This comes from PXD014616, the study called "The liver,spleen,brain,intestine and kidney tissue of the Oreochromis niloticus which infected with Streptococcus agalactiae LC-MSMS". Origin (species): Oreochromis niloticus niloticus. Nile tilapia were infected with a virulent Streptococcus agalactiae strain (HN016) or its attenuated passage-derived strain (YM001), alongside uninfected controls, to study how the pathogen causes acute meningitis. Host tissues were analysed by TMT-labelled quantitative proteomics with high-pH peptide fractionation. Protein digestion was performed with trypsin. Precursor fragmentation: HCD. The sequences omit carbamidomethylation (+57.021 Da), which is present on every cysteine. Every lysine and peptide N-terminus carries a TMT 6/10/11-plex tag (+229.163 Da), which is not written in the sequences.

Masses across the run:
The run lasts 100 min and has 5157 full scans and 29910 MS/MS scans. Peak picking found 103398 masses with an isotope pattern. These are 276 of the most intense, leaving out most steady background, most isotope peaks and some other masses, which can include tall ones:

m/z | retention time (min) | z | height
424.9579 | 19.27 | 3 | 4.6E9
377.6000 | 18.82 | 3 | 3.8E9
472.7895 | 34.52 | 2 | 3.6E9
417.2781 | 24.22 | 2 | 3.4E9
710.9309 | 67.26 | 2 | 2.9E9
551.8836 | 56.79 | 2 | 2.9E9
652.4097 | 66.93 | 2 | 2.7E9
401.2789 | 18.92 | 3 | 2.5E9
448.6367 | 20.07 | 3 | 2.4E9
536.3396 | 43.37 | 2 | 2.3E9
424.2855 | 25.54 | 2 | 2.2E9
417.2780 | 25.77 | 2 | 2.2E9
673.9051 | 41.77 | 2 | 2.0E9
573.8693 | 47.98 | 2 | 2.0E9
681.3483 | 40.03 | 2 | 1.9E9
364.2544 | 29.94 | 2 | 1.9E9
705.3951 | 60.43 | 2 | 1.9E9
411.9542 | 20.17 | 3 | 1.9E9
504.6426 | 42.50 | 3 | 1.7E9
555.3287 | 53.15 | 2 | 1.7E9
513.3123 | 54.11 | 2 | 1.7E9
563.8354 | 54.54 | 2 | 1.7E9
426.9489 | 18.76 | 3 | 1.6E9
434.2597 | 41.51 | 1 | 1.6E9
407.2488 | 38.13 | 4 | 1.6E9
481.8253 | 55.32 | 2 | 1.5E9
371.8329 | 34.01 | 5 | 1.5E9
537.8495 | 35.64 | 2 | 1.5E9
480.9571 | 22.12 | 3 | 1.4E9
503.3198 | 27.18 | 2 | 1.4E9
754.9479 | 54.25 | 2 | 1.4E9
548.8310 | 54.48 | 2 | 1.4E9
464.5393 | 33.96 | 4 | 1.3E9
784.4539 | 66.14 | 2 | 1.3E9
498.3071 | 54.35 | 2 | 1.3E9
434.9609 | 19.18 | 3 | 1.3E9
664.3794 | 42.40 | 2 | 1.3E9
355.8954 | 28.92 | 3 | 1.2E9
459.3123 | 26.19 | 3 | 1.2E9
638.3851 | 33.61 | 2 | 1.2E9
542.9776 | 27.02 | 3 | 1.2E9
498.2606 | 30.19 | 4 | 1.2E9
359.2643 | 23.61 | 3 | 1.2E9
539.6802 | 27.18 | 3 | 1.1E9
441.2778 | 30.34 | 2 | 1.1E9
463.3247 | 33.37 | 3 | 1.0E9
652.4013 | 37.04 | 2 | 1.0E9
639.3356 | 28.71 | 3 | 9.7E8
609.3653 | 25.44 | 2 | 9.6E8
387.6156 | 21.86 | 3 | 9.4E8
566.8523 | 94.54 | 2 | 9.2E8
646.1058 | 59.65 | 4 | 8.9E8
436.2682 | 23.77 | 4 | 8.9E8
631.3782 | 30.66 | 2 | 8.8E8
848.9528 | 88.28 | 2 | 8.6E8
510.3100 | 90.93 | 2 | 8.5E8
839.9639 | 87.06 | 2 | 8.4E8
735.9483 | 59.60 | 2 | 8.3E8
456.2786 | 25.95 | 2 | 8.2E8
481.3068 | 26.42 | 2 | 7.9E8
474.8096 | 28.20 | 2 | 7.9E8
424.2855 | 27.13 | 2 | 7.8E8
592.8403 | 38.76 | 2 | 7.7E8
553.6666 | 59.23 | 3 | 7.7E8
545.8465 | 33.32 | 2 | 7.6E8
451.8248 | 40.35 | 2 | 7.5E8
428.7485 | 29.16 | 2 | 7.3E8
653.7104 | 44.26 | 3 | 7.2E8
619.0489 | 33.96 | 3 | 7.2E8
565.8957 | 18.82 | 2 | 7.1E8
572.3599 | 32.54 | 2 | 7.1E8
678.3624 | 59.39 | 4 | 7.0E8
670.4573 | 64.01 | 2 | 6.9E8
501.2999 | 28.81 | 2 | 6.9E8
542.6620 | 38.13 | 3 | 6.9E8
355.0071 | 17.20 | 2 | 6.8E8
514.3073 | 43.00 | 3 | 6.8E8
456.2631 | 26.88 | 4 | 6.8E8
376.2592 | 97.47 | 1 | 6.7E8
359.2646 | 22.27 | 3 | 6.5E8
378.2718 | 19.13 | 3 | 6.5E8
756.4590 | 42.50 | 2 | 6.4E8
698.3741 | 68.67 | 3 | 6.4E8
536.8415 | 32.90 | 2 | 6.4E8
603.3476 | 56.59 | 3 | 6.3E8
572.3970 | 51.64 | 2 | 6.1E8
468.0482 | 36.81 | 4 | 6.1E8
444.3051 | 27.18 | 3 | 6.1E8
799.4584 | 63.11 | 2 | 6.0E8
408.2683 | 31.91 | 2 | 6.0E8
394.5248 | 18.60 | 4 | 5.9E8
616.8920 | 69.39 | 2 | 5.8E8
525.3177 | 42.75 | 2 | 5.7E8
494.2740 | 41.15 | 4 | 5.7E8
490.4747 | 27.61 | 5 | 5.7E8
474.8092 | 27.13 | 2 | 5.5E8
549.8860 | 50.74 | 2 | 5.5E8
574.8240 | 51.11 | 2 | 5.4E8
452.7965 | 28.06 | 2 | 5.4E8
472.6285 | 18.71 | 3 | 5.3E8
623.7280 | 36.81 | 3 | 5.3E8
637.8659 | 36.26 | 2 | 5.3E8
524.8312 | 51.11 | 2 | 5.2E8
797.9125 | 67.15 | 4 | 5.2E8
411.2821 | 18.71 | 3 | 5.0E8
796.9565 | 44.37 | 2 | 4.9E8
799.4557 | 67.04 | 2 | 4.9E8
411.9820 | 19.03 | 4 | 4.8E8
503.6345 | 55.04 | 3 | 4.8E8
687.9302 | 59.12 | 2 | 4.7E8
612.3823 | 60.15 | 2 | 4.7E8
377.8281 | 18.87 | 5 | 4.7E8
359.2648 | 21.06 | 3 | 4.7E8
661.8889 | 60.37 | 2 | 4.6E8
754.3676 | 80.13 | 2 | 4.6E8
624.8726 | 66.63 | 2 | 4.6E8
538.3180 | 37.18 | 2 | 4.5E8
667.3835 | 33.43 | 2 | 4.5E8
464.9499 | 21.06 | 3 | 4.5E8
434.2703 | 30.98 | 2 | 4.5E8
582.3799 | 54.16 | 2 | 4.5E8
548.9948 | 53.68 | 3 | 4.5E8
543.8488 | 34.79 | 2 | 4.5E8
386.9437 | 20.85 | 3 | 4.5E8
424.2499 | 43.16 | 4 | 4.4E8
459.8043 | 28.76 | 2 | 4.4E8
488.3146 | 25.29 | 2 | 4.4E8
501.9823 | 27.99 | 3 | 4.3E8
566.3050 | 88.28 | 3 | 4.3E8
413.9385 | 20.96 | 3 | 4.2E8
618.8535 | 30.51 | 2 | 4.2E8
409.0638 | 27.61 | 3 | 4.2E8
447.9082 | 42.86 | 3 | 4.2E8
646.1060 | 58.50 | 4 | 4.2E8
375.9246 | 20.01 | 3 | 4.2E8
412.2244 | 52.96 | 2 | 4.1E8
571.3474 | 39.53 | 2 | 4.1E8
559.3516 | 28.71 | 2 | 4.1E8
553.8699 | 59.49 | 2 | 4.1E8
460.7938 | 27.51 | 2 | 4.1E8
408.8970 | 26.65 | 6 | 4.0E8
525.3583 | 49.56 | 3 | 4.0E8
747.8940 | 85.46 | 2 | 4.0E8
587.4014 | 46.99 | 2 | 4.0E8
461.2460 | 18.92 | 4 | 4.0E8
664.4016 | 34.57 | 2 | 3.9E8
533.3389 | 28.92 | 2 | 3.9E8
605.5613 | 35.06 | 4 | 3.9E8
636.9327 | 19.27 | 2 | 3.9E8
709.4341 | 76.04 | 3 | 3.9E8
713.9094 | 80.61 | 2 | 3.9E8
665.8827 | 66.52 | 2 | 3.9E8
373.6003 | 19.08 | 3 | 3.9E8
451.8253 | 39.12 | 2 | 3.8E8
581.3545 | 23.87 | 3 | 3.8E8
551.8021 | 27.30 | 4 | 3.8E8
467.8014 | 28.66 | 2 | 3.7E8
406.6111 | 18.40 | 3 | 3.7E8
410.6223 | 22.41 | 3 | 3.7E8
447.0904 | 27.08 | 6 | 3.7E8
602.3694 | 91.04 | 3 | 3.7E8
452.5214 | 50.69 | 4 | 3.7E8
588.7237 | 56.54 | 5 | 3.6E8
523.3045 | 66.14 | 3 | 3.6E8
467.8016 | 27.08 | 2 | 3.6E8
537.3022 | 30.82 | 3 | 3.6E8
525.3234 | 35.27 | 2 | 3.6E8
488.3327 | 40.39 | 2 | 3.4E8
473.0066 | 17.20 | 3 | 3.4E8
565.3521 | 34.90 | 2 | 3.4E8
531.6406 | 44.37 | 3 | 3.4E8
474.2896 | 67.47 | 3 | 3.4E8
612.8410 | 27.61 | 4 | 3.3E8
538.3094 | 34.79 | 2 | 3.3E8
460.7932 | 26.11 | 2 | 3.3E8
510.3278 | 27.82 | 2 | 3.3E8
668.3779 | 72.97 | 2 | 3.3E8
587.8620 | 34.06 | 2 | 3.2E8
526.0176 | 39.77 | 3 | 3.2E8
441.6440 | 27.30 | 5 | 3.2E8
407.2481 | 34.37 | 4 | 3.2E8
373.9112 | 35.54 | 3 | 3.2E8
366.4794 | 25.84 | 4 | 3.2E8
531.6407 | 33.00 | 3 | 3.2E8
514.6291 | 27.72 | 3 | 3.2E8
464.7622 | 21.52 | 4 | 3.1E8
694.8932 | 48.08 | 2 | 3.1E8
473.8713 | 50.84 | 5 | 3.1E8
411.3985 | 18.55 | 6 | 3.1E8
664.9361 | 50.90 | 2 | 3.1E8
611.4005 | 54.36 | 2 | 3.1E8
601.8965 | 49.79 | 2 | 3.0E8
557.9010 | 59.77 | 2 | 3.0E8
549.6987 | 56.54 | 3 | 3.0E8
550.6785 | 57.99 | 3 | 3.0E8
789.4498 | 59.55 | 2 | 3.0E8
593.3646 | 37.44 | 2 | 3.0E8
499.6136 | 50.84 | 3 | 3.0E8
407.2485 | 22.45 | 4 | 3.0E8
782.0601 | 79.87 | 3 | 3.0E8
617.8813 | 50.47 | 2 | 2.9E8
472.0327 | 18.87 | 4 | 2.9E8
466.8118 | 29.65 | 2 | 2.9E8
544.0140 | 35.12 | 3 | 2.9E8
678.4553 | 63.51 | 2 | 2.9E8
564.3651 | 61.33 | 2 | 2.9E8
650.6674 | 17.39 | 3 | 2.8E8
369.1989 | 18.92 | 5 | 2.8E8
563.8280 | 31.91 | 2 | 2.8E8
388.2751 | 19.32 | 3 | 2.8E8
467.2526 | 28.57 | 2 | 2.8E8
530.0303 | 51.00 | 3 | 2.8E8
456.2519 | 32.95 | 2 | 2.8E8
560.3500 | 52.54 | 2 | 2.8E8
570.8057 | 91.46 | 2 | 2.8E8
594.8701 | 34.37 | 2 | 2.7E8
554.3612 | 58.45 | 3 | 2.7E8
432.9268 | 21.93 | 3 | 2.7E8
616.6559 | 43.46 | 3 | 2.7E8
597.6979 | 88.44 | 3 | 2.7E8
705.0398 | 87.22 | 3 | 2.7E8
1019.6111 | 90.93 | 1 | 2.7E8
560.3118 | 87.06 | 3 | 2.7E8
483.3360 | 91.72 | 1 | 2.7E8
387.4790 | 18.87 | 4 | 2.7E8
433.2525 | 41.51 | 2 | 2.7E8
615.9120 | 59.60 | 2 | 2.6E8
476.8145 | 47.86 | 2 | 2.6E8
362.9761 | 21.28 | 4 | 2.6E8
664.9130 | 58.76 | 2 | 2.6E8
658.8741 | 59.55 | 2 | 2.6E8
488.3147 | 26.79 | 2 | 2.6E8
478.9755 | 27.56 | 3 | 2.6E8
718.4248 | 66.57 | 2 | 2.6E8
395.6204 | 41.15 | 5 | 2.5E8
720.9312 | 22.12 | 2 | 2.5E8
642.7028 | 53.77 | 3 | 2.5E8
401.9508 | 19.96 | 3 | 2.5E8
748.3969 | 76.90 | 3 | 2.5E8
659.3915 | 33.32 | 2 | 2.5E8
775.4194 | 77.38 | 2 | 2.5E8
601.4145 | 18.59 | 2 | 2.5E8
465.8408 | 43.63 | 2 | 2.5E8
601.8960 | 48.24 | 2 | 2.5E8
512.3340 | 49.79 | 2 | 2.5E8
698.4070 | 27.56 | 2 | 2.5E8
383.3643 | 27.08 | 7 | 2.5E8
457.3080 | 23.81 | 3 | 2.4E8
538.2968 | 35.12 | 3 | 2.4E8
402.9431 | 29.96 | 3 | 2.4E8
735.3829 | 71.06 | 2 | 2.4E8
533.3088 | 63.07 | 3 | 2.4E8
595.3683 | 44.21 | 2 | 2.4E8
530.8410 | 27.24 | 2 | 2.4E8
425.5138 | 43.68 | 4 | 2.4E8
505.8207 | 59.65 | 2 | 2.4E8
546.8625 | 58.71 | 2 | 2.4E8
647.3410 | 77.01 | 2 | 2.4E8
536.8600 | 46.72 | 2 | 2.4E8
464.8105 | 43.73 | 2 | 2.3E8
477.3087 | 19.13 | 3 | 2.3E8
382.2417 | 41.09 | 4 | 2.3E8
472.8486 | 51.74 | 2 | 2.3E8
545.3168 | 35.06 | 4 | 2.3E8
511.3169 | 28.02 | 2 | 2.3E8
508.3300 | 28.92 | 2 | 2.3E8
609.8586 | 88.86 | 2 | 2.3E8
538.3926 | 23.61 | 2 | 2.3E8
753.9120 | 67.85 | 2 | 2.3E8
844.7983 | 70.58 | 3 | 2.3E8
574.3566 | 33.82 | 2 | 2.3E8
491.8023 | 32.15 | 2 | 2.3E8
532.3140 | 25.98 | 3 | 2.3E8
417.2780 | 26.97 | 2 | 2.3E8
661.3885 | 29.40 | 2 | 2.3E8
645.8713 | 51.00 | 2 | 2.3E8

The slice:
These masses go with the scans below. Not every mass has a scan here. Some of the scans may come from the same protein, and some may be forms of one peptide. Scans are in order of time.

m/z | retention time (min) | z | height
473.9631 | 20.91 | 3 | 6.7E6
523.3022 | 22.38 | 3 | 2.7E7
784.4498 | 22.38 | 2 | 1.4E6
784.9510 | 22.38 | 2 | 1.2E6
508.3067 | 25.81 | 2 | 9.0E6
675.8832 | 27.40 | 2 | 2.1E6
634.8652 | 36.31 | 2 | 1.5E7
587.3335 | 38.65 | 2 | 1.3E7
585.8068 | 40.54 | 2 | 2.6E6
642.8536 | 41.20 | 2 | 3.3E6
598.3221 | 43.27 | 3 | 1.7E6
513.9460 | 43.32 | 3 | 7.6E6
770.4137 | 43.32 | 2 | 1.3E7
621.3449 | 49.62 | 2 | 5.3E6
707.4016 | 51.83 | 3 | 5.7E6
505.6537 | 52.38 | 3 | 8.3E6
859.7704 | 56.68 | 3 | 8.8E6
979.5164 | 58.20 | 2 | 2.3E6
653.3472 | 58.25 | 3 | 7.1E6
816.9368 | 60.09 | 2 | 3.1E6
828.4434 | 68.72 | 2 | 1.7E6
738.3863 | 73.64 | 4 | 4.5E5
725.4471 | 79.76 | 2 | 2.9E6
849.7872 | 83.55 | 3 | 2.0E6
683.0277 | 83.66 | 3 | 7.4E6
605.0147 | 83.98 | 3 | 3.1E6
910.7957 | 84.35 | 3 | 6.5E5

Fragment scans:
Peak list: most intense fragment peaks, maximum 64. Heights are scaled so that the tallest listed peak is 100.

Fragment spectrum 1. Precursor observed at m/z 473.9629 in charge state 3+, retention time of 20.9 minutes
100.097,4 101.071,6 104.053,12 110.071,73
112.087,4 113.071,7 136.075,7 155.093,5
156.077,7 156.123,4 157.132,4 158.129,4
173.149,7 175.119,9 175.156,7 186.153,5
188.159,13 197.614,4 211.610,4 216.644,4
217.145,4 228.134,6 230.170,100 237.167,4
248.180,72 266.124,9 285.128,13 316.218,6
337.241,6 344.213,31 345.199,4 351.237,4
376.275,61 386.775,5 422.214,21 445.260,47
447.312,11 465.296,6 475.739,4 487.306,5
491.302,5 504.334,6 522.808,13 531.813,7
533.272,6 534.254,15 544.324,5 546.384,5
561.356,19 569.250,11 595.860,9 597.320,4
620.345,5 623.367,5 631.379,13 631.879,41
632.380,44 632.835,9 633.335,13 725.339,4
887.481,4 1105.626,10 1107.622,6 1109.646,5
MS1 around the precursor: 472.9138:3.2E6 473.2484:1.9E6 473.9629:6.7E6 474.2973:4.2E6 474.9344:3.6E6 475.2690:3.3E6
Hits: unknown

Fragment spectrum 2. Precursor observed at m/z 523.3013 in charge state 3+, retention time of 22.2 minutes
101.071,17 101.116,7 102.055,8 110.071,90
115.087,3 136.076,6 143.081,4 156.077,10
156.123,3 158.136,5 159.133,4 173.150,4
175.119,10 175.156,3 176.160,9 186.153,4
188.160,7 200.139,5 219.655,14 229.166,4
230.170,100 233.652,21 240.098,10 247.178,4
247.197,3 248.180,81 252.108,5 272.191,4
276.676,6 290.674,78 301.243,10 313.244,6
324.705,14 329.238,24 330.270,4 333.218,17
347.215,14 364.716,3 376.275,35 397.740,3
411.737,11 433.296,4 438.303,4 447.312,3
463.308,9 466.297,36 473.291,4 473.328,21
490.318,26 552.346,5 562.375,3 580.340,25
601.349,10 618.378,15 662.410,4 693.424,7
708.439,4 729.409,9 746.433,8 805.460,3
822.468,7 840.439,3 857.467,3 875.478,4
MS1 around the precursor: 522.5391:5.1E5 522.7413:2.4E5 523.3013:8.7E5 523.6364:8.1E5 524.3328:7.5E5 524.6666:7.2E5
Hits:
#1 VHNLEQQNK: 99%
Source protein: Neuronal intermediate filament family member 1 (neff1, I3KFU7)
Fragment assignments: immonium Q = 101.071 | immonium E = 102.055 | immonium H = 110.071 | tag ion = 230.170 | b2++ = 233.652 | internal HN = 252.108 | b3++ = 290.674 | a1 = 301.243 | b1 = 329.238 | b4++ = 347.215 | y1 = 376.275 | b5++ = 411.737 | a2 = 438.303 | b2 = 466.297 | y2-NH3 = 473.291 | y2 = 490.318 | a3 = 552.346 | b3 = 580.340 | y3-NH3 = 601.349 | y3 = 618.378 | b4 = 693.424 | y4-NH3 = 729.409 | y4 = 746.433 | b5 = 822.468 | y5-H2O = 857.467 | y5 = 875.478

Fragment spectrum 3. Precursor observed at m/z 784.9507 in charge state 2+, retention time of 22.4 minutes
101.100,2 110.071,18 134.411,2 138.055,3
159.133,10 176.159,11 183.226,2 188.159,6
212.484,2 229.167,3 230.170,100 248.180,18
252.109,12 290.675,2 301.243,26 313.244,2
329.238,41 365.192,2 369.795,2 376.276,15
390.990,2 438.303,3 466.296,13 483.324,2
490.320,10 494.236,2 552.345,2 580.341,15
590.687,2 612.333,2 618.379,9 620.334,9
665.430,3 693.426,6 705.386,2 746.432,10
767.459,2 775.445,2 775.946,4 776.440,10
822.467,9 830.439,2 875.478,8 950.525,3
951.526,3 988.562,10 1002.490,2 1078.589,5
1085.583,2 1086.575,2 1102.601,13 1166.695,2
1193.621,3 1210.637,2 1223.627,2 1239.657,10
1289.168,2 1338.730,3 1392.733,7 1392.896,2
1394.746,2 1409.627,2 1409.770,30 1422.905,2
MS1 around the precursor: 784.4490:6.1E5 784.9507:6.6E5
Hits:
#1 VHNLEQQNK with an M+1 precursor: 99%
Source protein: Neuronal intermediate filament family member 1 (neff1, I3KFU7)
Fragment assignments: immonium H = 110.071 | tag ion = 230.170 | internal HN = 252.109 | a1 = 301.243 | b1 = 329.238 | internal HNL = 365.192 | y1 = 376.276 | a2 = 438.303 | b2 = 466.296 | y2 = 490.320 | internal HNLE = 494.236 | a3 = 552.345 | b3 = 580.341 | y3 = 618.379 | y8++ = 620.334 | a4 = 665.430 | b4 = 693.426 | y4 = 746.432 | prec-H2O++ = 775.445 | prec-NH3++ = 775.946 | b5 = 822.467 | y5 = 875.478 | b6 = 950.525 | b6 M+1 = 951.526 | y6 = 988.562 | b7 = 1078.589 | y7-NH3 = 1085.583 | y7 = 1102.601 | y8 = 1239.657

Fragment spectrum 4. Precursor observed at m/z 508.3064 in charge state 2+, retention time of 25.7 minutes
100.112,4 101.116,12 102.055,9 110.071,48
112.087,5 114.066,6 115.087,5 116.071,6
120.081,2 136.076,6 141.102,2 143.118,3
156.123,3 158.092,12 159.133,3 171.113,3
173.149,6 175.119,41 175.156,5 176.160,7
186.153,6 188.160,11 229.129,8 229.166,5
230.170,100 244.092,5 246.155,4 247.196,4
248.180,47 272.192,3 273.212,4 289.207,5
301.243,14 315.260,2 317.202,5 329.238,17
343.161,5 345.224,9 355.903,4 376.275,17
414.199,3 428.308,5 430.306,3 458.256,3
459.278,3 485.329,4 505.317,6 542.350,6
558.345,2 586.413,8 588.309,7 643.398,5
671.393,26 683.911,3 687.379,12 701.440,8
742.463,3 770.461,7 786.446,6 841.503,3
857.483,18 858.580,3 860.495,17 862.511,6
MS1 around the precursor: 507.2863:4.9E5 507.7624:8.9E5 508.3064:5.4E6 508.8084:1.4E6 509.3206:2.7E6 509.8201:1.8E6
Hits:
#1 VVGGEVAR: 99%
Source protein: pancreatic elastase (tgm5l, I3JIE9)
Fragment assignments: immonium E = 102.055 | immonium R-NH3 = 112.087 | y1-NH3 = 158.092 | y1 = 175.119 | y2-NH3 = 229.129 | tag ion = 230.170 | internal GGE = 244.092 | y2 = 246.155 | a1 = 301.243 | b1 = 329.238 | internal VGGE = 343.161 | y3 = 345.224 | b2 = 428.308 | b3 = 485.329 | b4 = 542.350 | y6 = 588.309 | a5 = 643.398 | b5 = 671.393 | y7 = 687.379 | a6 = 742.463 | b6 = 770.461 | b7 = 841.503

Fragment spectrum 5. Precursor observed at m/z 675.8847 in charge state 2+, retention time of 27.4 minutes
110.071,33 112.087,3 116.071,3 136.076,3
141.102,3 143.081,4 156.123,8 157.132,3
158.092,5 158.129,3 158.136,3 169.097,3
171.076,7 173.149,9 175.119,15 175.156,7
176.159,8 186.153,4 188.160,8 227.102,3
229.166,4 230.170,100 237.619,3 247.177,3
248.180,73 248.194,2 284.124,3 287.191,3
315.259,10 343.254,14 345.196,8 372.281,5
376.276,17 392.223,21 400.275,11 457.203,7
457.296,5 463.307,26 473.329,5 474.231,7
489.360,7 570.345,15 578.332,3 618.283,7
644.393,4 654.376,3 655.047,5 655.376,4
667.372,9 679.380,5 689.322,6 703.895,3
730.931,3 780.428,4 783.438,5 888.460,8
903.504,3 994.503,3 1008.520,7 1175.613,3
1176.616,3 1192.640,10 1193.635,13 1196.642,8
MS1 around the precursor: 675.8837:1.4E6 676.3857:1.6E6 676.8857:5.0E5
Hits:
#1 LNNTTDSK: 95%
Source protein: LanC-like protein 2 (LANCL2, A0A669CM37)
Fragment assignments: tag ion = 230.170 | a1 = 315.259 | b1 = 343.254 | y1 = 376.276 | b2 = 457.296 | y2 = 463.307 | y3 = 578.332 | b4-H2O = 654.376 | prec-NH3++ = 667.372 | y4 = 679.380 | y5 = 780.428 | b6 = 888.460 | y7 = 1008.520

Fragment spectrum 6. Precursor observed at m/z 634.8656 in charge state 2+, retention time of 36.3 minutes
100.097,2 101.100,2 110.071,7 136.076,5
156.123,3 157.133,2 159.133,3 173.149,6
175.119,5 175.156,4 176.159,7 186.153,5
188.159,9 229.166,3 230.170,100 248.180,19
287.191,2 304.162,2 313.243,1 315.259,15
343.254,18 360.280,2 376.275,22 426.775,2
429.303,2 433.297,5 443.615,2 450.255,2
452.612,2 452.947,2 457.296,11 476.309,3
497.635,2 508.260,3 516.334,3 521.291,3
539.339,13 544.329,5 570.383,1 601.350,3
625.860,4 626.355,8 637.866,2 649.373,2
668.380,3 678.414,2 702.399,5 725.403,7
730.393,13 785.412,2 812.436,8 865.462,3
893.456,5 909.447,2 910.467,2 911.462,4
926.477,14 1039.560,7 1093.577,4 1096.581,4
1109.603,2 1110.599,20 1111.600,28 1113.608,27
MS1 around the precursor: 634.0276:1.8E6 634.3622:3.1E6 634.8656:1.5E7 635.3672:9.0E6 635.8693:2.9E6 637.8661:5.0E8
Hits:
#1 LNSGEYK: 99%
Source protein: Staphylococcal nuclease domain-containing protein (SND1, A0A669EM35)
Fragment assignments: immonium Y = 136.076 | tag ion = 230.170 | a1 = 315.259 | b1 = 343.254 | y1 = 376.275 | a2 = 429.303 | b2 = 457.296 | a3 = 516.334 | y2 = 539.339 | b3 = 544.329 | b4 = 601.350 | prec-H2O++ = 625.860 | prec-NH3++ = 626.355 | y3 = 668.380 | a5 = 702.399 | y4 = 725.403 | b5 = 730.393 | y5 = 812.436 | a6 = 865.462 | b6 = 893.456 | y6-NH3 = 909.447 | y6 = 926.477

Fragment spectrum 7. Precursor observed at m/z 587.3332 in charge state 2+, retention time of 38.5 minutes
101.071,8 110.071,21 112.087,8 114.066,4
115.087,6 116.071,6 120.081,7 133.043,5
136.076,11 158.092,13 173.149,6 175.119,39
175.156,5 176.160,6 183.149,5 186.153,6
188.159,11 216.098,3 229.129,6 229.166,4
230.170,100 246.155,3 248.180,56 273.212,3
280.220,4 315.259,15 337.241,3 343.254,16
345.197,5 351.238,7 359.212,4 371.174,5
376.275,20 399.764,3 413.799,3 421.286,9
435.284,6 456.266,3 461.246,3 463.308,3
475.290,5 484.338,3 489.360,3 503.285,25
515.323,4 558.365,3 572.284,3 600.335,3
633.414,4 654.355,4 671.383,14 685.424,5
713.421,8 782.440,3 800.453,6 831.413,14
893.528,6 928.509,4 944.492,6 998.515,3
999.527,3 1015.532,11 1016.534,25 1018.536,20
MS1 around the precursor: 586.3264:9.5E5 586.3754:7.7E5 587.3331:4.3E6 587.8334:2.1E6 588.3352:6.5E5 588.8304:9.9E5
Hits:
#1 LCPLSQAR: 99%
Source protein: Pituitary tumor-transforming gene 1 protein-interacting protein (LOC100706383, I3JMG1)
Fragment assignments: immonium Q = 101.071 | immonium R-NH3 = 112.087 | immonium C(cam) = 133.043 | y1-NH3 = 158.092 | y1 = 175.119 | y2-NH3 = 229.129 | tag ion = 230.170 | y2 = 246.155 | a1 = 315.259 | b1 = 343.254 | internal CPL = 371.174 | y4 = 461.246 | a2 = 475.290 | b2 = 503.285 | b3 = 600.335 | y6-NH3 = 654.355 | y6 = 671.383 | a4 = 685.424 | b4 = 713.421 | b5-H2O = 782.440 | b5 = 800.453 | y7 = 831.413 | b6 = 928.509

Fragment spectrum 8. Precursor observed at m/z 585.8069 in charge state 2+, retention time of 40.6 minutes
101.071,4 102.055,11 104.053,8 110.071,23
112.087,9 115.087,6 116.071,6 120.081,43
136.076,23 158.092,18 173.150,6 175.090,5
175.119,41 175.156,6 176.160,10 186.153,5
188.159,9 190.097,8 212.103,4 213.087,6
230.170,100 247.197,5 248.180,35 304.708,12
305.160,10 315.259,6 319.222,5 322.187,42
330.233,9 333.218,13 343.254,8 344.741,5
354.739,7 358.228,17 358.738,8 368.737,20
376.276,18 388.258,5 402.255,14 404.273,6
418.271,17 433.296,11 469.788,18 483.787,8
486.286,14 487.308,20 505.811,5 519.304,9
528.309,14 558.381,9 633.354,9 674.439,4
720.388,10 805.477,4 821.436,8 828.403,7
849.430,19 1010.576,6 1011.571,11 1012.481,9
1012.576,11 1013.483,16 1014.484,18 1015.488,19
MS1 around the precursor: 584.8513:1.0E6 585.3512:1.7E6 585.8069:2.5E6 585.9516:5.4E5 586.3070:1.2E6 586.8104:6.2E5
Hits:
#1 QQFSEFR: 99%
Source protein: Calumenin a (calua, A0A669DHV1)
Fragment assignments: immonium Q = 101.071 | immonium E = 102.055 | immonium R-NH3 = 112.087 | immonium F = 120.081 | y1-NH3 = 158.092 | y1 = 175.119 | tag ion = 230.170 | y2-NH3 = 305.160 | y2 = 322.187 | a1 = 330.233 | b1 = 358.228 | b2 = 486.286 | b3 = 633.354 | b4 = 720.388 | a5 = 821.436 | b5 = 849.430

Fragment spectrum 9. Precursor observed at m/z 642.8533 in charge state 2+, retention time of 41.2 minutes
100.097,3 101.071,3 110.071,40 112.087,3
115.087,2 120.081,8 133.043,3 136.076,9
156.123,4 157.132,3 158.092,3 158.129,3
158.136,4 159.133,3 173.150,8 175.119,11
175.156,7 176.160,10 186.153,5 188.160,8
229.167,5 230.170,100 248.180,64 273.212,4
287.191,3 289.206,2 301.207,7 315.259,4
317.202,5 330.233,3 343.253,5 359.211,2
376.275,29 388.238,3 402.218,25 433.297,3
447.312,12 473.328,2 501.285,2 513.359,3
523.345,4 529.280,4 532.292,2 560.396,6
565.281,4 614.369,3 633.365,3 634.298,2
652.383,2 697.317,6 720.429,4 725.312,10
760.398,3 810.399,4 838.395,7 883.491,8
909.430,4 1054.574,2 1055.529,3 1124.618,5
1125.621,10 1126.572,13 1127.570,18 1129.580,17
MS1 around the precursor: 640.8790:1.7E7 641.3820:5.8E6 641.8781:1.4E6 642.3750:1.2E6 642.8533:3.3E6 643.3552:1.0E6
Hits:
#1 GDYCIAK: 99%
Source protein: Staphylococcal nuclease domain-containing protein (SND1, A0A669EM35)
Fragment assignments: immonium C(cam) = 133.043 | immonium Y = 136.076 | tag ion = 230.170 | b1 = 287.191 | y1 = 376.275 | b2 = 402.218 | y2 = 447.312 | y3 = 560.396 | b3 = 565.281 | a4 = 697.317 | y4 = 720.429 | b4 = 725.312 | a5 = 810.399 | b5 = 838.395 | y5 = 883.491 | b6 = 909.430

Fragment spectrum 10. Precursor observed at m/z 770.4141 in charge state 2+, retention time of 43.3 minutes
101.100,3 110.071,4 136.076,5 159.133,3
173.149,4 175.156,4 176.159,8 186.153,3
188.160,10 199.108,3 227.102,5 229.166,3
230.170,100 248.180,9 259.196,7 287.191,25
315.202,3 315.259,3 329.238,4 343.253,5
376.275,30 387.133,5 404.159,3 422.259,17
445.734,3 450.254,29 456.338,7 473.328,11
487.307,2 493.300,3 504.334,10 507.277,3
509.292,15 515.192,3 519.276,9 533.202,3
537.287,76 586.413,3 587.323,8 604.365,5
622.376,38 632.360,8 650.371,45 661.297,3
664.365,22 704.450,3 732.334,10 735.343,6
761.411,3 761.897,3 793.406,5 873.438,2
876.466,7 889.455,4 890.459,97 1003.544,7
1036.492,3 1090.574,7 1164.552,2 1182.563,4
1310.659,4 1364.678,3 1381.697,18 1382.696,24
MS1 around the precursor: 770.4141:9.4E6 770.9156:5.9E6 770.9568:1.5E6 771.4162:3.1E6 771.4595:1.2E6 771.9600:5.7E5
Hits:
#1 GYSIPECQK: 99%
Source protein: Citrate synthase (CS, A0A669DQK3)
Fragment assignments: immonium Y = 136.076 | internal PE-CO = 199.108 | internal PE = 227.102 | tag ion = 230.170 | a1 = 259.196 | b1 = 287.191 | y1 = 376.275 | internal PEC = 387.133 | a2 = 422.259 | y5++ = 445.734 | b2 = 450.254 | y2-NH3 = 487.307 | y2 = 504.334 | a3 = 509.292 | internal PECQ = 515.192 | b3-H2O = 519.276 | b3 = 537.287 | a4 = 622.376 | b4-H2O = 632.360 | b4 = 650.371 | y3 = 664.365 | prec-H2O++ = 761.411 | prec-NH3++ = 761.897 | y4 = 793.406 | y5-NH3 = 873.438 | b6 = 876.466 | y5 = 890.459 | y6 = 1003.544 | b7 = 1036.492 | y7 = 1090.574 | b8 = 1164.552

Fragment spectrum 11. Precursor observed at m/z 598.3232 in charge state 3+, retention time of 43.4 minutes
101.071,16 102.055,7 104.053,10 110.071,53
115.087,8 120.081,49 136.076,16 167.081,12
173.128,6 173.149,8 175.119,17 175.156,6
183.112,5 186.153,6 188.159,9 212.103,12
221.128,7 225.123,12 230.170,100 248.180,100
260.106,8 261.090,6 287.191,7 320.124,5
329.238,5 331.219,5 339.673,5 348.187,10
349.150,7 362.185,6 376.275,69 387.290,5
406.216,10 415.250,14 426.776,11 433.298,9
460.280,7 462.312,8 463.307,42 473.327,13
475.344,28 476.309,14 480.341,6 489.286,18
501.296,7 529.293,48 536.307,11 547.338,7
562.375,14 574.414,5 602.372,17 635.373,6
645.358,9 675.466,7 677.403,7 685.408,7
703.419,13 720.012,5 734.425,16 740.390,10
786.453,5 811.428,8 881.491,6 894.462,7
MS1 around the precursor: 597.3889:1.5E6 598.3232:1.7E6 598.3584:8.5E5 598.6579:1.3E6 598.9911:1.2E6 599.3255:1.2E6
Hits:
#1 GQNPNATFGDVSK: 99%
Source protein: TOX high mobility group box family member 2 (tox2, A0A669CSV4)
Fragment assignments: immonium Q = 101.071 | immonium F = 120.081 | tag ion = 230.170 | b1 = 287.191 | internal FGD = 320.124 | y1 = 376.275 | b2 = 415.250 | y2 = 463.307 | a3 = 501.296 | b3 = 529.293 | y3 = 562.375 | y4 = 677.403 | y5 = 734.425 | b5 = 740.390 | b6 = 811.428 | y6 = 881.491 | b7-H2O = 894.462

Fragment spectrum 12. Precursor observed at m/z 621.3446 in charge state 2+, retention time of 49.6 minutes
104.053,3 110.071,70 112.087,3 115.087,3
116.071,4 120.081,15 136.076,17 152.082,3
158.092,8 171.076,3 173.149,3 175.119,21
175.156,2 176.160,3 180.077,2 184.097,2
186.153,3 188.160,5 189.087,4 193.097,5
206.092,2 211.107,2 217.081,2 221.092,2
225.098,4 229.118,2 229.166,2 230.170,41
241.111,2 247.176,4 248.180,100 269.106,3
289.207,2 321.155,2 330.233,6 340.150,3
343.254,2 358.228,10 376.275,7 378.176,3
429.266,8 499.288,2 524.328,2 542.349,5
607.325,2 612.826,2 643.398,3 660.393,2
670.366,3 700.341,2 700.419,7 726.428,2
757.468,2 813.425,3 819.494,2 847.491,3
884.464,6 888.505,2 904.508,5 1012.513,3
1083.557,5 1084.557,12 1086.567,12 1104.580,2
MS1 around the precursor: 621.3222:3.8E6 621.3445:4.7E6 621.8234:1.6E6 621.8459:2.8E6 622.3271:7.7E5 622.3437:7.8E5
Hits:
#1 QALTGFGYR: 99%
Source protein: Programmed cell death protein 6 (PDCD6, A0A669D4U7)
Fragment assignments: immonium R-NH3 = 112.087 | immonium F = 120.081 | immonium Y = 136.076 | y1-NH3 = 158.092 | y1 = 175.119 | tag ion = 230.170 | y2-NH3 = 321.155 | a1 = 330.233 | b1 = 358.228 | y3-NH3 = 378.176 | b2 = 429.266 | b3 = 542.349 | prec-NH3++ = 612.826 | b4 = 643.398 | y6 = 700.341 | b5 = 700.419 | y7 = 813.425 | a6 = 819.494 | b6 = 847.491 | y8 = 884.464 | b7 = 904.508

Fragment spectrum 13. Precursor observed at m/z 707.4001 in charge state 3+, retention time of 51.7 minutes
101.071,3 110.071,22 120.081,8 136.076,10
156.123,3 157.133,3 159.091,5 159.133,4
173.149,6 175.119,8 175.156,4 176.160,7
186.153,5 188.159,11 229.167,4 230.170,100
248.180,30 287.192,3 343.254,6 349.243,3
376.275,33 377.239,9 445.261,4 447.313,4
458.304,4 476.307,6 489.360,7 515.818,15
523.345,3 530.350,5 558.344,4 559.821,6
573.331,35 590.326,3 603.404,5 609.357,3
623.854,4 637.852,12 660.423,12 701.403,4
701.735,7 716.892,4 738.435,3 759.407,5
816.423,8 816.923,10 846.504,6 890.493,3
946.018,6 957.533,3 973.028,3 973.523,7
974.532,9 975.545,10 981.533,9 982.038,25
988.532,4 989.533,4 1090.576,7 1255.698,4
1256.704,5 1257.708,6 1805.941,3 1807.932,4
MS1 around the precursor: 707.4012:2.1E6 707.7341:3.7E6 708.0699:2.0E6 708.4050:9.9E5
Hits:
#1 GGTLKDDEWGNIK: 99%
Source protein: Ubiquitin carboxyl-terminal hydrolase (USP14, A0A669C8V6)
Fragment assignments: immonium W = 159.091 | tag ion = 230.170 | b1 = 287.192 | y1 = 376.275 | b3 = 445.261 | b5++ = 458.304 | y2 = 489.360 | b6++ = 515.818 | a4 = 530.350 | b4 = 558.344 | b7++ = 573.331 | y3 = 603.404 | b8++ = 637.852 | y4 = 660.423 | prec-H2O+++ = 701.403 | prec-H2O+++ M+1 = 701.735 | b10++ = 759.407 | b11++ = 816.423 | b11++ M+1 = 816.923 | y5 = 846.504 | y6-H2O = 957.533 | y6 = 975.545 | y7 = 1090.576

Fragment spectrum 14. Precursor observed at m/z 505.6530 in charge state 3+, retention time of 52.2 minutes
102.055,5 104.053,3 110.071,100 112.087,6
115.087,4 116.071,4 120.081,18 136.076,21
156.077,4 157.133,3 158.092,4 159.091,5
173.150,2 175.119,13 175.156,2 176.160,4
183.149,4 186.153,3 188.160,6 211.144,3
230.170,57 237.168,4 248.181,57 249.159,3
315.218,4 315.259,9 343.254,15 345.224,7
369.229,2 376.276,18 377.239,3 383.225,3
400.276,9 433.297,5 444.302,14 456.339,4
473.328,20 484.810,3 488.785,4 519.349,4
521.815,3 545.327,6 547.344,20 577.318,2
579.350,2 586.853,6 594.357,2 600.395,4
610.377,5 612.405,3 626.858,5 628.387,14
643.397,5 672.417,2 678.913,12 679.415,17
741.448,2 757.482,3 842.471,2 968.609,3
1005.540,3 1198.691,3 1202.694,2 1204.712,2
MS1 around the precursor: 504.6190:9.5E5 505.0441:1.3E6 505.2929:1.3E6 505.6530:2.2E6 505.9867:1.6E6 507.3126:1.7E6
Hits:
#1 LGFPLERPK: 99%
Source protein: Citrate synthase (CS, A0A669DQK3)
Fragment assignments: immonium E = 102.055 | immonium R-NH3 = 112.087 | immonium F = 120.081 | tag ion = 230.170 | y2++ = 237.168 | y3++ = 315.218 | a1 = 315.259 | b1 = 343.254 | y1 = 376.276 | b2 = 400.276 | y2 = 473.328 | y6++ = 484.810 | a3 = 519.349 | b7++ = 521.815 | b3 = 547.344 | y8++ = 586.853 | y3-NH3 = 612.405 | y4-NH3 = 741.448 | b5 = 757.482 | y6 = 968.609

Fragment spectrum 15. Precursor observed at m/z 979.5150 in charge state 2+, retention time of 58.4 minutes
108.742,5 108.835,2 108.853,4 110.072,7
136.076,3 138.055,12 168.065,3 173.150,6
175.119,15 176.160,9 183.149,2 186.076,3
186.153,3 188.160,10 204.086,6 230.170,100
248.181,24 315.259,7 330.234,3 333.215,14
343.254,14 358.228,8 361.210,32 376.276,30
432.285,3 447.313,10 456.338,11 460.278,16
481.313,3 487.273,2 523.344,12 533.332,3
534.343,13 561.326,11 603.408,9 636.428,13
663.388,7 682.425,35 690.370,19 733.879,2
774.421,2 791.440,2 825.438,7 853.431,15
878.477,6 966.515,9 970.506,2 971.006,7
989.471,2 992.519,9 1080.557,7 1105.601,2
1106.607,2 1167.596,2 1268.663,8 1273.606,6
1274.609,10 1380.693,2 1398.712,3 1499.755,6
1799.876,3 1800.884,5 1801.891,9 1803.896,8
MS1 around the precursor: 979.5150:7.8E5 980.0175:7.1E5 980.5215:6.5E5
Hits:
#1 MVTEYLNSQESAK: 99%
Source protein: Staphylococcal nuclease domain-containing protein (SND1, A0A669EM35)
Fragment assignments: immonium Y = 136.076 | tag ion = 230.170 | a1 = 333.215 | b1 = 361.210 | y1 = 376.276 | a2 = 432.285 | y2 = 447.313 | b2 = 460.278 | a3 = 533.332 | y3 = 534.343 | b3 = 561.326 | y4 = 663.388 | b4 = 690.370 | y5-NH3 = 774.421 | y5 = 791.440 | a5 = 825.438 | b5 = 853.431 | y6 = 878.477 | b6 = 966.515 | prec-H2O++ = 970.506 | prec-NH3++ = 971.006 | y7 = 992.519 | b7 = 1080.557 | y8 = 1105.601 | y8 M+1 = 1106.607 | b8 = 1167.596 | y9 = 1268.663 | y10-NH3 = 1380.693

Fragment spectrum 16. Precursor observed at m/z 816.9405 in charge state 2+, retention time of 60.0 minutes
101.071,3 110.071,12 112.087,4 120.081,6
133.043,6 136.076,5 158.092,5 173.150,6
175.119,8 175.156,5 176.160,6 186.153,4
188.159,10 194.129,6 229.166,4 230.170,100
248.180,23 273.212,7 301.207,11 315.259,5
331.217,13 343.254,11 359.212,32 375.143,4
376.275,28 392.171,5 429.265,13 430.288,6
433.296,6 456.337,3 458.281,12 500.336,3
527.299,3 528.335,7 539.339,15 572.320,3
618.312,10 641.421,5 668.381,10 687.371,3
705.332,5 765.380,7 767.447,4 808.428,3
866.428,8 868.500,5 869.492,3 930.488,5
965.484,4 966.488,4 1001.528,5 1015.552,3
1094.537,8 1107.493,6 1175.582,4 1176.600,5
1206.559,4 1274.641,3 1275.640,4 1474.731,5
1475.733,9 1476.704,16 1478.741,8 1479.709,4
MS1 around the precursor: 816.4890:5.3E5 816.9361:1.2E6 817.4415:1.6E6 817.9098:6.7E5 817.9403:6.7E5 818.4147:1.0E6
Hits:
#1 EVCFTVEYK: 99%
Source protein: Staphylococcal nuclease domain-containing protein (SND1, A0A669EM35)
Fragment assignments: immonium F = 120.081 | immonium C(cam) = 133.043 | immonium Y = 136.076 | tag ion = 230.170 | a1 = 331.217 | b1 = 359.212 | y1 = 376.275 | a2 = 430.288 | b2 = 458.281 | y2 = 539.339 | b3 = 618.312 | y3 = 668.381 | b4 = 765.380 | y4 = 767.447 | prec-NH3++ = 808.428 | b5 = 866.428 | y5 = 868.500 | b7 = 1094.537

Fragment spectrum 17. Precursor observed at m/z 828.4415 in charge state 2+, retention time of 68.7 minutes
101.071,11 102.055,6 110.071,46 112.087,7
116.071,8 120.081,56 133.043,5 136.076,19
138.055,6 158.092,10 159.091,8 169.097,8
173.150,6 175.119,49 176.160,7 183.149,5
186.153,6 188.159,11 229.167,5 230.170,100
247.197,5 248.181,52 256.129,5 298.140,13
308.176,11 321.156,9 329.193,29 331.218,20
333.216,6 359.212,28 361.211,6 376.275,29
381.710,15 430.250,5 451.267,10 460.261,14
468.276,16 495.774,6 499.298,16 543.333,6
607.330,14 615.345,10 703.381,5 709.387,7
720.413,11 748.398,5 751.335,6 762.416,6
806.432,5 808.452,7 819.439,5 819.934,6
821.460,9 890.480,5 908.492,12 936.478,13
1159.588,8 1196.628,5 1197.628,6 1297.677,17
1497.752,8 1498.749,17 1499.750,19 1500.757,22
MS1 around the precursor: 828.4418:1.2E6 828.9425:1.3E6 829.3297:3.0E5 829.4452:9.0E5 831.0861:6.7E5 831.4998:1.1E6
Hits:
#1 ETFLTSPAELYR: 99%
Source protein: Activator of 90 kDa heat shock protein ATPase homolog 1 (AHSA1, I3K3B3)
Fragment assignments: immonium E = 102.055 | immonium R-NH3 = 112.087 | immonium F = 120.081 | immonium Y = 136.076 | y1-NH3 = 158.092 | y1 = 175.119 | tag ion = 230.170 | internal SPA = 256.129 | internal PAE = 298.140 | y2-NH3 = 321.156 | a1 = 331.218 | b1 = 359.212 | y3 = 451.267 | b2 = 460.261 | b3 = 607.330 | b4 = 720.413 | y6 = 748.398 | prec-H2O++ = 819.439 | prec-NH3++ = 819.934 | b5 = 821.460 | b6-H2O = 890.480 | b6 = 908.492 | y8 = 936.478 | y10 = 1196.628 | y10 M+1 = 1197.628 | y11 = 1297.677

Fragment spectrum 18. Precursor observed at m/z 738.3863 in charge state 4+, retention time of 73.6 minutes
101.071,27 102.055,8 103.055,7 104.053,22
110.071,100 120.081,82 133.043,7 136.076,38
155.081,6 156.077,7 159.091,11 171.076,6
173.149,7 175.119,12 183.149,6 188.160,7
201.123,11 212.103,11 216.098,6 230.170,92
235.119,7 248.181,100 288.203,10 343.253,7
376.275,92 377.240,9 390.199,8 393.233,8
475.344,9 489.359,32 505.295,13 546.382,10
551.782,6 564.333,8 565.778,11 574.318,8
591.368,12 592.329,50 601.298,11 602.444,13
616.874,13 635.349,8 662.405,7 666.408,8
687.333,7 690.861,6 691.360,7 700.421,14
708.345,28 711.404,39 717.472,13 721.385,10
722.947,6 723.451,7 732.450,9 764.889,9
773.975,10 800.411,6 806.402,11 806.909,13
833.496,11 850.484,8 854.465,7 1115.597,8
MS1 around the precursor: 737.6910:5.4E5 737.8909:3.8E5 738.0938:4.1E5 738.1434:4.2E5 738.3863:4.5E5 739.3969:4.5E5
Hits:
#1 VFSSMPDHAVDLTQ[+0.9840]STAVTNELK with an M+1 precursor: 50%
#2 VFSSMPDHAVDLTQSTAVTNELK with an M+2 precursor: 20%
The 1 Da shift has two readings: isotope or deamidation.
Source protein: Neuronal intermediate filament family member 1 (neff1, I3KFU7), if the peptide is right
Fragment assignments (top candidate): immonium E = 102.055 | immonium M = 104.053 | immonium H = 110.071 | immonium F = 120.081 | tag ion = 230.170 | y1 = 376.275 | y2 = 489.359 | b8++ = 565.778 | b9++ = 601.298 | y17+++ = 691.360 | b11++ = 708.345 | y4 = 732.450 | b12++ = 764.889 | b13-H2O++ = 806.402 | b13-H2O++ M+1 = 806.909 | y5 = 833.496

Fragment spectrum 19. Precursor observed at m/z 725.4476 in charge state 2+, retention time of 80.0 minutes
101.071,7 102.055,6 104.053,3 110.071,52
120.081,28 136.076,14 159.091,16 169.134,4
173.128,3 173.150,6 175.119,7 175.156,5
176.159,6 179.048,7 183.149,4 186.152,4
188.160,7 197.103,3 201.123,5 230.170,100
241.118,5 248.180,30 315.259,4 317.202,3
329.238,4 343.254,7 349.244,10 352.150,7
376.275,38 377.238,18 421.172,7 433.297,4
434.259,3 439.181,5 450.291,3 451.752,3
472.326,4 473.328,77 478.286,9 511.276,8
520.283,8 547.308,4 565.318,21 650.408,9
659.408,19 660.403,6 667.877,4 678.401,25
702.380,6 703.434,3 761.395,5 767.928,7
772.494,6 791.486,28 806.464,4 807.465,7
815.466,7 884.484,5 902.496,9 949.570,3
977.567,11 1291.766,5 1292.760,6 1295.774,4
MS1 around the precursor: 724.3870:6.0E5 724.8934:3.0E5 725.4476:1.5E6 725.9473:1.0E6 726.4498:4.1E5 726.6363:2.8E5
Hits:
#1 FTSIIWPK: 99%
Source protein: Isoamyl acetate-hydrolyzing esterase 1 homolog (IAH1, A0A669BYV7)
Fragment assignments: immonium F = 120.081 | immonium W = 159.091 | internal SI-CO = 173.128 | internal SI = 201.123 | tag ion = 230.170 | a1 = 349.244 | y1 = 376.275 | b1 = 377.238 | a2 = 450.291 | y2 = 473.328 | b2 = 478.286 | b3-H2O = 547.308 | b3 = 565.318 | a4 = 650.408 | y3 = 659.408 | b4 = 678.401 | y4 = 772.494 | b5 = 791.486 | a6 = 949.570 | b6 = 977.567

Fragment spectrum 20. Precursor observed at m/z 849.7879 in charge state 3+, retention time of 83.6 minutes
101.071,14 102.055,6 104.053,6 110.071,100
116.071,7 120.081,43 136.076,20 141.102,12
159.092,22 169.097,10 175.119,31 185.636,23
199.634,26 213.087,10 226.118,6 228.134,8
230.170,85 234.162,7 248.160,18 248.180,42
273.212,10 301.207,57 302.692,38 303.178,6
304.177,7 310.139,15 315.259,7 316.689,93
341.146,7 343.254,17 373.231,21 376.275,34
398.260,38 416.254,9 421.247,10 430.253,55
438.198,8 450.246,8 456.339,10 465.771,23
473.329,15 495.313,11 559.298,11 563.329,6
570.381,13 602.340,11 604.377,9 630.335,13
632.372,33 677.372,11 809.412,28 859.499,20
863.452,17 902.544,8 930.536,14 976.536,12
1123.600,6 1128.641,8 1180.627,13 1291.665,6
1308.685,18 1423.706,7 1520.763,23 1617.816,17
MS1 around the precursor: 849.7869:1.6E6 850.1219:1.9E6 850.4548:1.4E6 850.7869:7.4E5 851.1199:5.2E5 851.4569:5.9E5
Hits:
#1 APPHINAPPDQGFLWNIFQR: 99%
Source protein: Programmed cell death protein 6 (PDCD6, A0A669D4U7)
Fragment assignments: immonium Q = 101.071 | immonium H = 110.071 | immonium F = 120.081 | internal AP-CO = 141.102 | immonium W = 159.092 | internal AP = 169.097 | y1 = 175.119 | internal PD = 213.087 | internal IN = 228.134 | tag ion = 230.170 | a1 = 273.212 | b1 = 301.207 | y2 = 303.178 | internal PPD = 310.139 | b4++ = 316.689 | internal PDQ = 341.146 | b5++ = 373.231 | b2 = 398.260 | b6-H2O++ = 421.247 | b6++ = 430.253 | internal PPDQ = 438.198 | y3 = 450.246 | b7++ = 465.771 | b3 = 495.313 | internal PPHIN = 559.298 | y4 = 563.329 | a4 = 604.377 | internal PPHINA = 630.335 | b4 = 632.372 | y5 = 677.372 | y13++ = 809.412 | b6 = 859.499 | y6 = 863.452 | a7 = 902.544 | b7 = 930.536 | y7 = 976.536 | y8 = 1123.600 | y9 = 1180.627 | y10-NH3 = 1291.665 | y10 = 1308.685 | y11 = 1423.706 | y12 = 1520.763 | y13 = 1617.816

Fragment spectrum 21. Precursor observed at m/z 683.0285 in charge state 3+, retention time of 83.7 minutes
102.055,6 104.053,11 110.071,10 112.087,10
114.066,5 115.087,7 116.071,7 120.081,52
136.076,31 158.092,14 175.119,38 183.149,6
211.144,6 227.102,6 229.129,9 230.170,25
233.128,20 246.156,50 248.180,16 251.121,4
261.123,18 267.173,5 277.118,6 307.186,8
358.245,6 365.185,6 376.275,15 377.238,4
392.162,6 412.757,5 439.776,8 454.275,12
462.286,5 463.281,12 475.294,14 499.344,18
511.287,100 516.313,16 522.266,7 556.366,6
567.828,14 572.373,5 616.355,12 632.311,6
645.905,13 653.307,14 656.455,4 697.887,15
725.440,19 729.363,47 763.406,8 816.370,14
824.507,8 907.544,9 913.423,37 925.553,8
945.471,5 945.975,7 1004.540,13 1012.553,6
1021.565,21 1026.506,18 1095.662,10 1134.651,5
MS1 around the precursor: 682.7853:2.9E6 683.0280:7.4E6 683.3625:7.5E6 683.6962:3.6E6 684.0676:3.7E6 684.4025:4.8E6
Hits:
#1 FRPLYDIPYMFEAR: 99%
Source protein: Staphylococcal nuclease domain-containing protein (SND1, A0A669EM35)
Fragment assignments: immonium E = 102.055 | immonium M = 104.053 | immonium R-NH3 = 112.087 | immonium F = 120.081 | immonium Y = 136.076 | y1-NH3 = 158.092 | y1 = 175.119 | internal PL-CO = 183.149 | internal PL = 211.144 | y2-NH3 = 229.129 | tag ion = 230.170 | internal PY-CO = 233.128 | y2 = 246.156 | internal PY = 261.123 | b2++ = 267.173 | internal FE = 277.118 | b3-NH3++ = 307.186 | b1 = 377.238 | internal PYM = 392.162 | b6++ = 511.287 | b2-NH3 = 516.313 | y4 = 522.266 | b7++ = 567.828 | b8++ = 616.355 | y5 = 653.307 | b9++ = 697.887 | b10++ = 763.406 | y6 = 816.370 | y7 = 913.423 | b6-NH3 = 1004.540 | b6 = 1021.565 | y8 = 1026.506 | b7 = 1134.651

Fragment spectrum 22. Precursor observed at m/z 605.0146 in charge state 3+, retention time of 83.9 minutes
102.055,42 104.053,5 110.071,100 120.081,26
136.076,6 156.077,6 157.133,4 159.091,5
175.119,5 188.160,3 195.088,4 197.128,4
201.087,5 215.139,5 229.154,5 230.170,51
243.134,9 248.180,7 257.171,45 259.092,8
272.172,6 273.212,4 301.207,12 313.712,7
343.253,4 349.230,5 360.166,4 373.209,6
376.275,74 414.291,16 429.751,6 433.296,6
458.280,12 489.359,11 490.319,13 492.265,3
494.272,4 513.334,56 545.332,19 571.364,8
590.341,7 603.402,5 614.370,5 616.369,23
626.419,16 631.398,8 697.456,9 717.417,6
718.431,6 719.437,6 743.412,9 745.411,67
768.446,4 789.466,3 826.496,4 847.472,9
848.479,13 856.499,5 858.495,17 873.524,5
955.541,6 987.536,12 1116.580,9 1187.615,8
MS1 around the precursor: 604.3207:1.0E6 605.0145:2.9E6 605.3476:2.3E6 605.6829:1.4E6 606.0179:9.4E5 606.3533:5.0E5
Hits:
#1 AIMAEIEEALHK: 99%
Source protein: 26S proteasome non-ATPase regulatory subunit 9 (psmd9, I3K6A9)
Fragment assignments: immonium E = 102.055 | immonium M = 104.053 | immonium H = 110.071 | internal AE = 201.087 | internal EI-CO = 215.139 | tag ion = 230.170 | internal EI = 243.134 | y2++ = 257.171 | internal EE = 259.092 | a1 = 273.212 | b1 = 301.207 | y3++ = 313.712 | y4++ = 349.230 | y1 = 376.275 | b2 = 414.291 | y2 = 513.334 | b3 = 545.332 | b4 = 616.369 | y3 = 626.419 | y4 = 697.456 | a5 = 717.417 | b5 = 745.411 | y5 = 826.496 | b6 = 858.495 | y6 = 955.541 | b7 = 987.536 | b8 = 1116.580 | b9 = 1187.615

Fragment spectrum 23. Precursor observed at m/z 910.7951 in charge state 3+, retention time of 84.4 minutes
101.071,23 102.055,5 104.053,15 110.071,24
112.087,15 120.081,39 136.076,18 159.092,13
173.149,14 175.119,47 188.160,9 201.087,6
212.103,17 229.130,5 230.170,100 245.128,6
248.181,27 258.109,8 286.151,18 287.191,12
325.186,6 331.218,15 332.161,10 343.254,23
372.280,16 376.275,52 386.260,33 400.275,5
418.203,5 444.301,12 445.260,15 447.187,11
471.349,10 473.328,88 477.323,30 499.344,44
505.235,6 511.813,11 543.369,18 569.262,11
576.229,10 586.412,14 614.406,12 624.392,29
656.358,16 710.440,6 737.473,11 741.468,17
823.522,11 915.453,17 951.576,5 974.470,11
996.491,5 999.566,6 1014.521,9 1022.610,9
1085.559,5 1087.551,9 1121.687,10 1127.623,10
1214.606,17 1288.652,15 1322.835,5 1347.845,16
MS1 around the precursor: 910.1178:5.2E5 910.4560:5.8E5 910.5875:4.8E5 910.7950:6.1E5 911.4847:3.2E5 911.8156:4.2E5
Hits:
#1 NTPGGMQVAEPFSDEAMLFTK with an M+2 precursor: 99%
Source protein: Staphylococcal nuclease domain-containing protein (SND1, A0A669EM35)
Fragment assignments: immonium Q = 101.071 | immonium E = 102.055 | immonium M = 104.053 | immonium F = 120.081 | internal PGG = 212.103 | tag ion = 230.170 | internal PFS = 332.161 | y1 = 376.275 | b2 = 445.260 | internal PFSD = 447.187 | y2 = 477.323 | internal PFSDE = 576.229 | y3 = 624.392 | b5 = 656.358 | y4 = 737.473 | b7 = 915.453 | b8 = 1014.521 | b9 = 1085.559 | b10 = 1214.606

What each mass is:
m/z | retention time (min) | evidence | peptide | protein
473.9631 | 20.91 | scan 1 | not assigned | -
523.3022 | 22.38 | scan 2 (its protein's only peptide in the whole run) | VHNLEQQNK | neff1 (rests on one peptide)
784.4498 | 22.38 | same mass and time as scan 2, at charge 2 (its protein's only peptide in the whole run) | VHNLEQQNK | neff1 (rests on one peptide)
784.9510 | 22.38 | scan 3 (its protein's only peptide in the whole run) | VHNLEQQNK with an M+1 precursor | neff1 (rests on one peptide)
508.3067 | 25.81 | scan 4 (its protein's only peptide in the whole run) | VVGGEVAR | tgm5l (rests on one peptide)
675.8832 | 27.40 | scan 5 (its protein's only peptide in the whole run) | LNNTTDSK | LANCL2 (rests on one peptide)
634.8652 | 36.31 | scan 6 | LNSGEYK | SND1
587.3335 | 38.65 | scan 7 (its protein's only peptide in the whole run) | LCPLSQAR | Pituitary tumor-transforming gene 1 protein-interacting protein (I3JMG1) (rests on one peptide)
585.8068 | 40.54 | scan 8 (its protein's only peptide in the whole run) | QQFSEFR | calua (rests on one peptide)
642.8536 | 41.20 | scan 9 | GDYCIAK | SND1
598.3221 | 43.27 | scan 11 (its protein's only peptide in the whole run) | GQNPNATFGDVSK | tox2 (rests on one peptide)
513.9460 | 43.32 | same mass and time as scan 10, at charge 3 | GYSIPECQK | Citrate synthase (A0A669DQK3)
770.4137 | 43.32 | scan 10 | GYSIPECQK | Citrate synthase (A0A669DQK3)
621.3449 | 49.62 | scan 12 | QALTGFGYR | PDCD6
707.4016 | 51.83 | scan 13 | GGTLKDDEWGNIK | USP14
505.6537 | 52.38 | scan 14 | LGFPLERPK | Citrate synthase (A0A669DQK3)
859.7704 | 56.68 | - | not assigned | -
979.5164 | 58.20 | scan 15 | MVTEYLNSQESAK | SND1
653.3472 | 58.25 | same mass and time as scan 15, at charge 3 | MVTEYLNSQESAK | SND1
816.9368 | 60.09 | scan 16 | EVCFTVEYK | SND1
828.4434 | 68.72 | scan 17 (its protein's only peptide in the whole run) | ETFLTSPAELYR | AHSA1 (rests on one peptide)
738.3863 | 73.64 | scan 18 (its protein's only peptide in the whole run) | VFSSMPDHAVDLTQ[+0.9840]STAVTNELK with an M+1 precursor (uncertain) | neff1, if the peptide is right (rests on one peptide)
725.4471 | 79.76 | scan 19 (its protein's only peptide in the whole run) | FTSIIWPK | IAH1 (rests on one peptide)
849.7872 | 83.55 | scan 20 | APPHINAPPDQGFLWNIFQR | PDCD6
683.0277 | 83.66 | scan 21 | FRPLYDIPYMFEAR | SND1
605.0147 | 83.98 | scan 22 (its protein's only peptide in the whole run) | AIMAEIEEALHK | psmd9 (rests on one peptide)
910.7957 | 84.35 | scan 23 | NTPGGMQVAEPFSDEAMLFTK with an M+2 precursor | SND1

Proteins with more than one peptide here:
- Scans 6, 9, 15, 16, 21 and 23: 6 peptides of Staphylococcal nuclease domain-containing protein (SND1, A0A669EM35). These scans cover residues 93-101, 359-365, 390-403, 566-586, 741-747 and 882-894 of its 918 residues.
- Scans 10 and 14: 2 peptides of Citrate synthase (CS, A0A669DQK3). These scans cover residues 110-118 and 457-465 of its 481 residues.
- Scans 12 and 20: 2 peptides of Programmed cell death protein 6 (PDCD6, A0A669D4U7). These scans cover residues 9-28 and 111-119 of its 185 residues.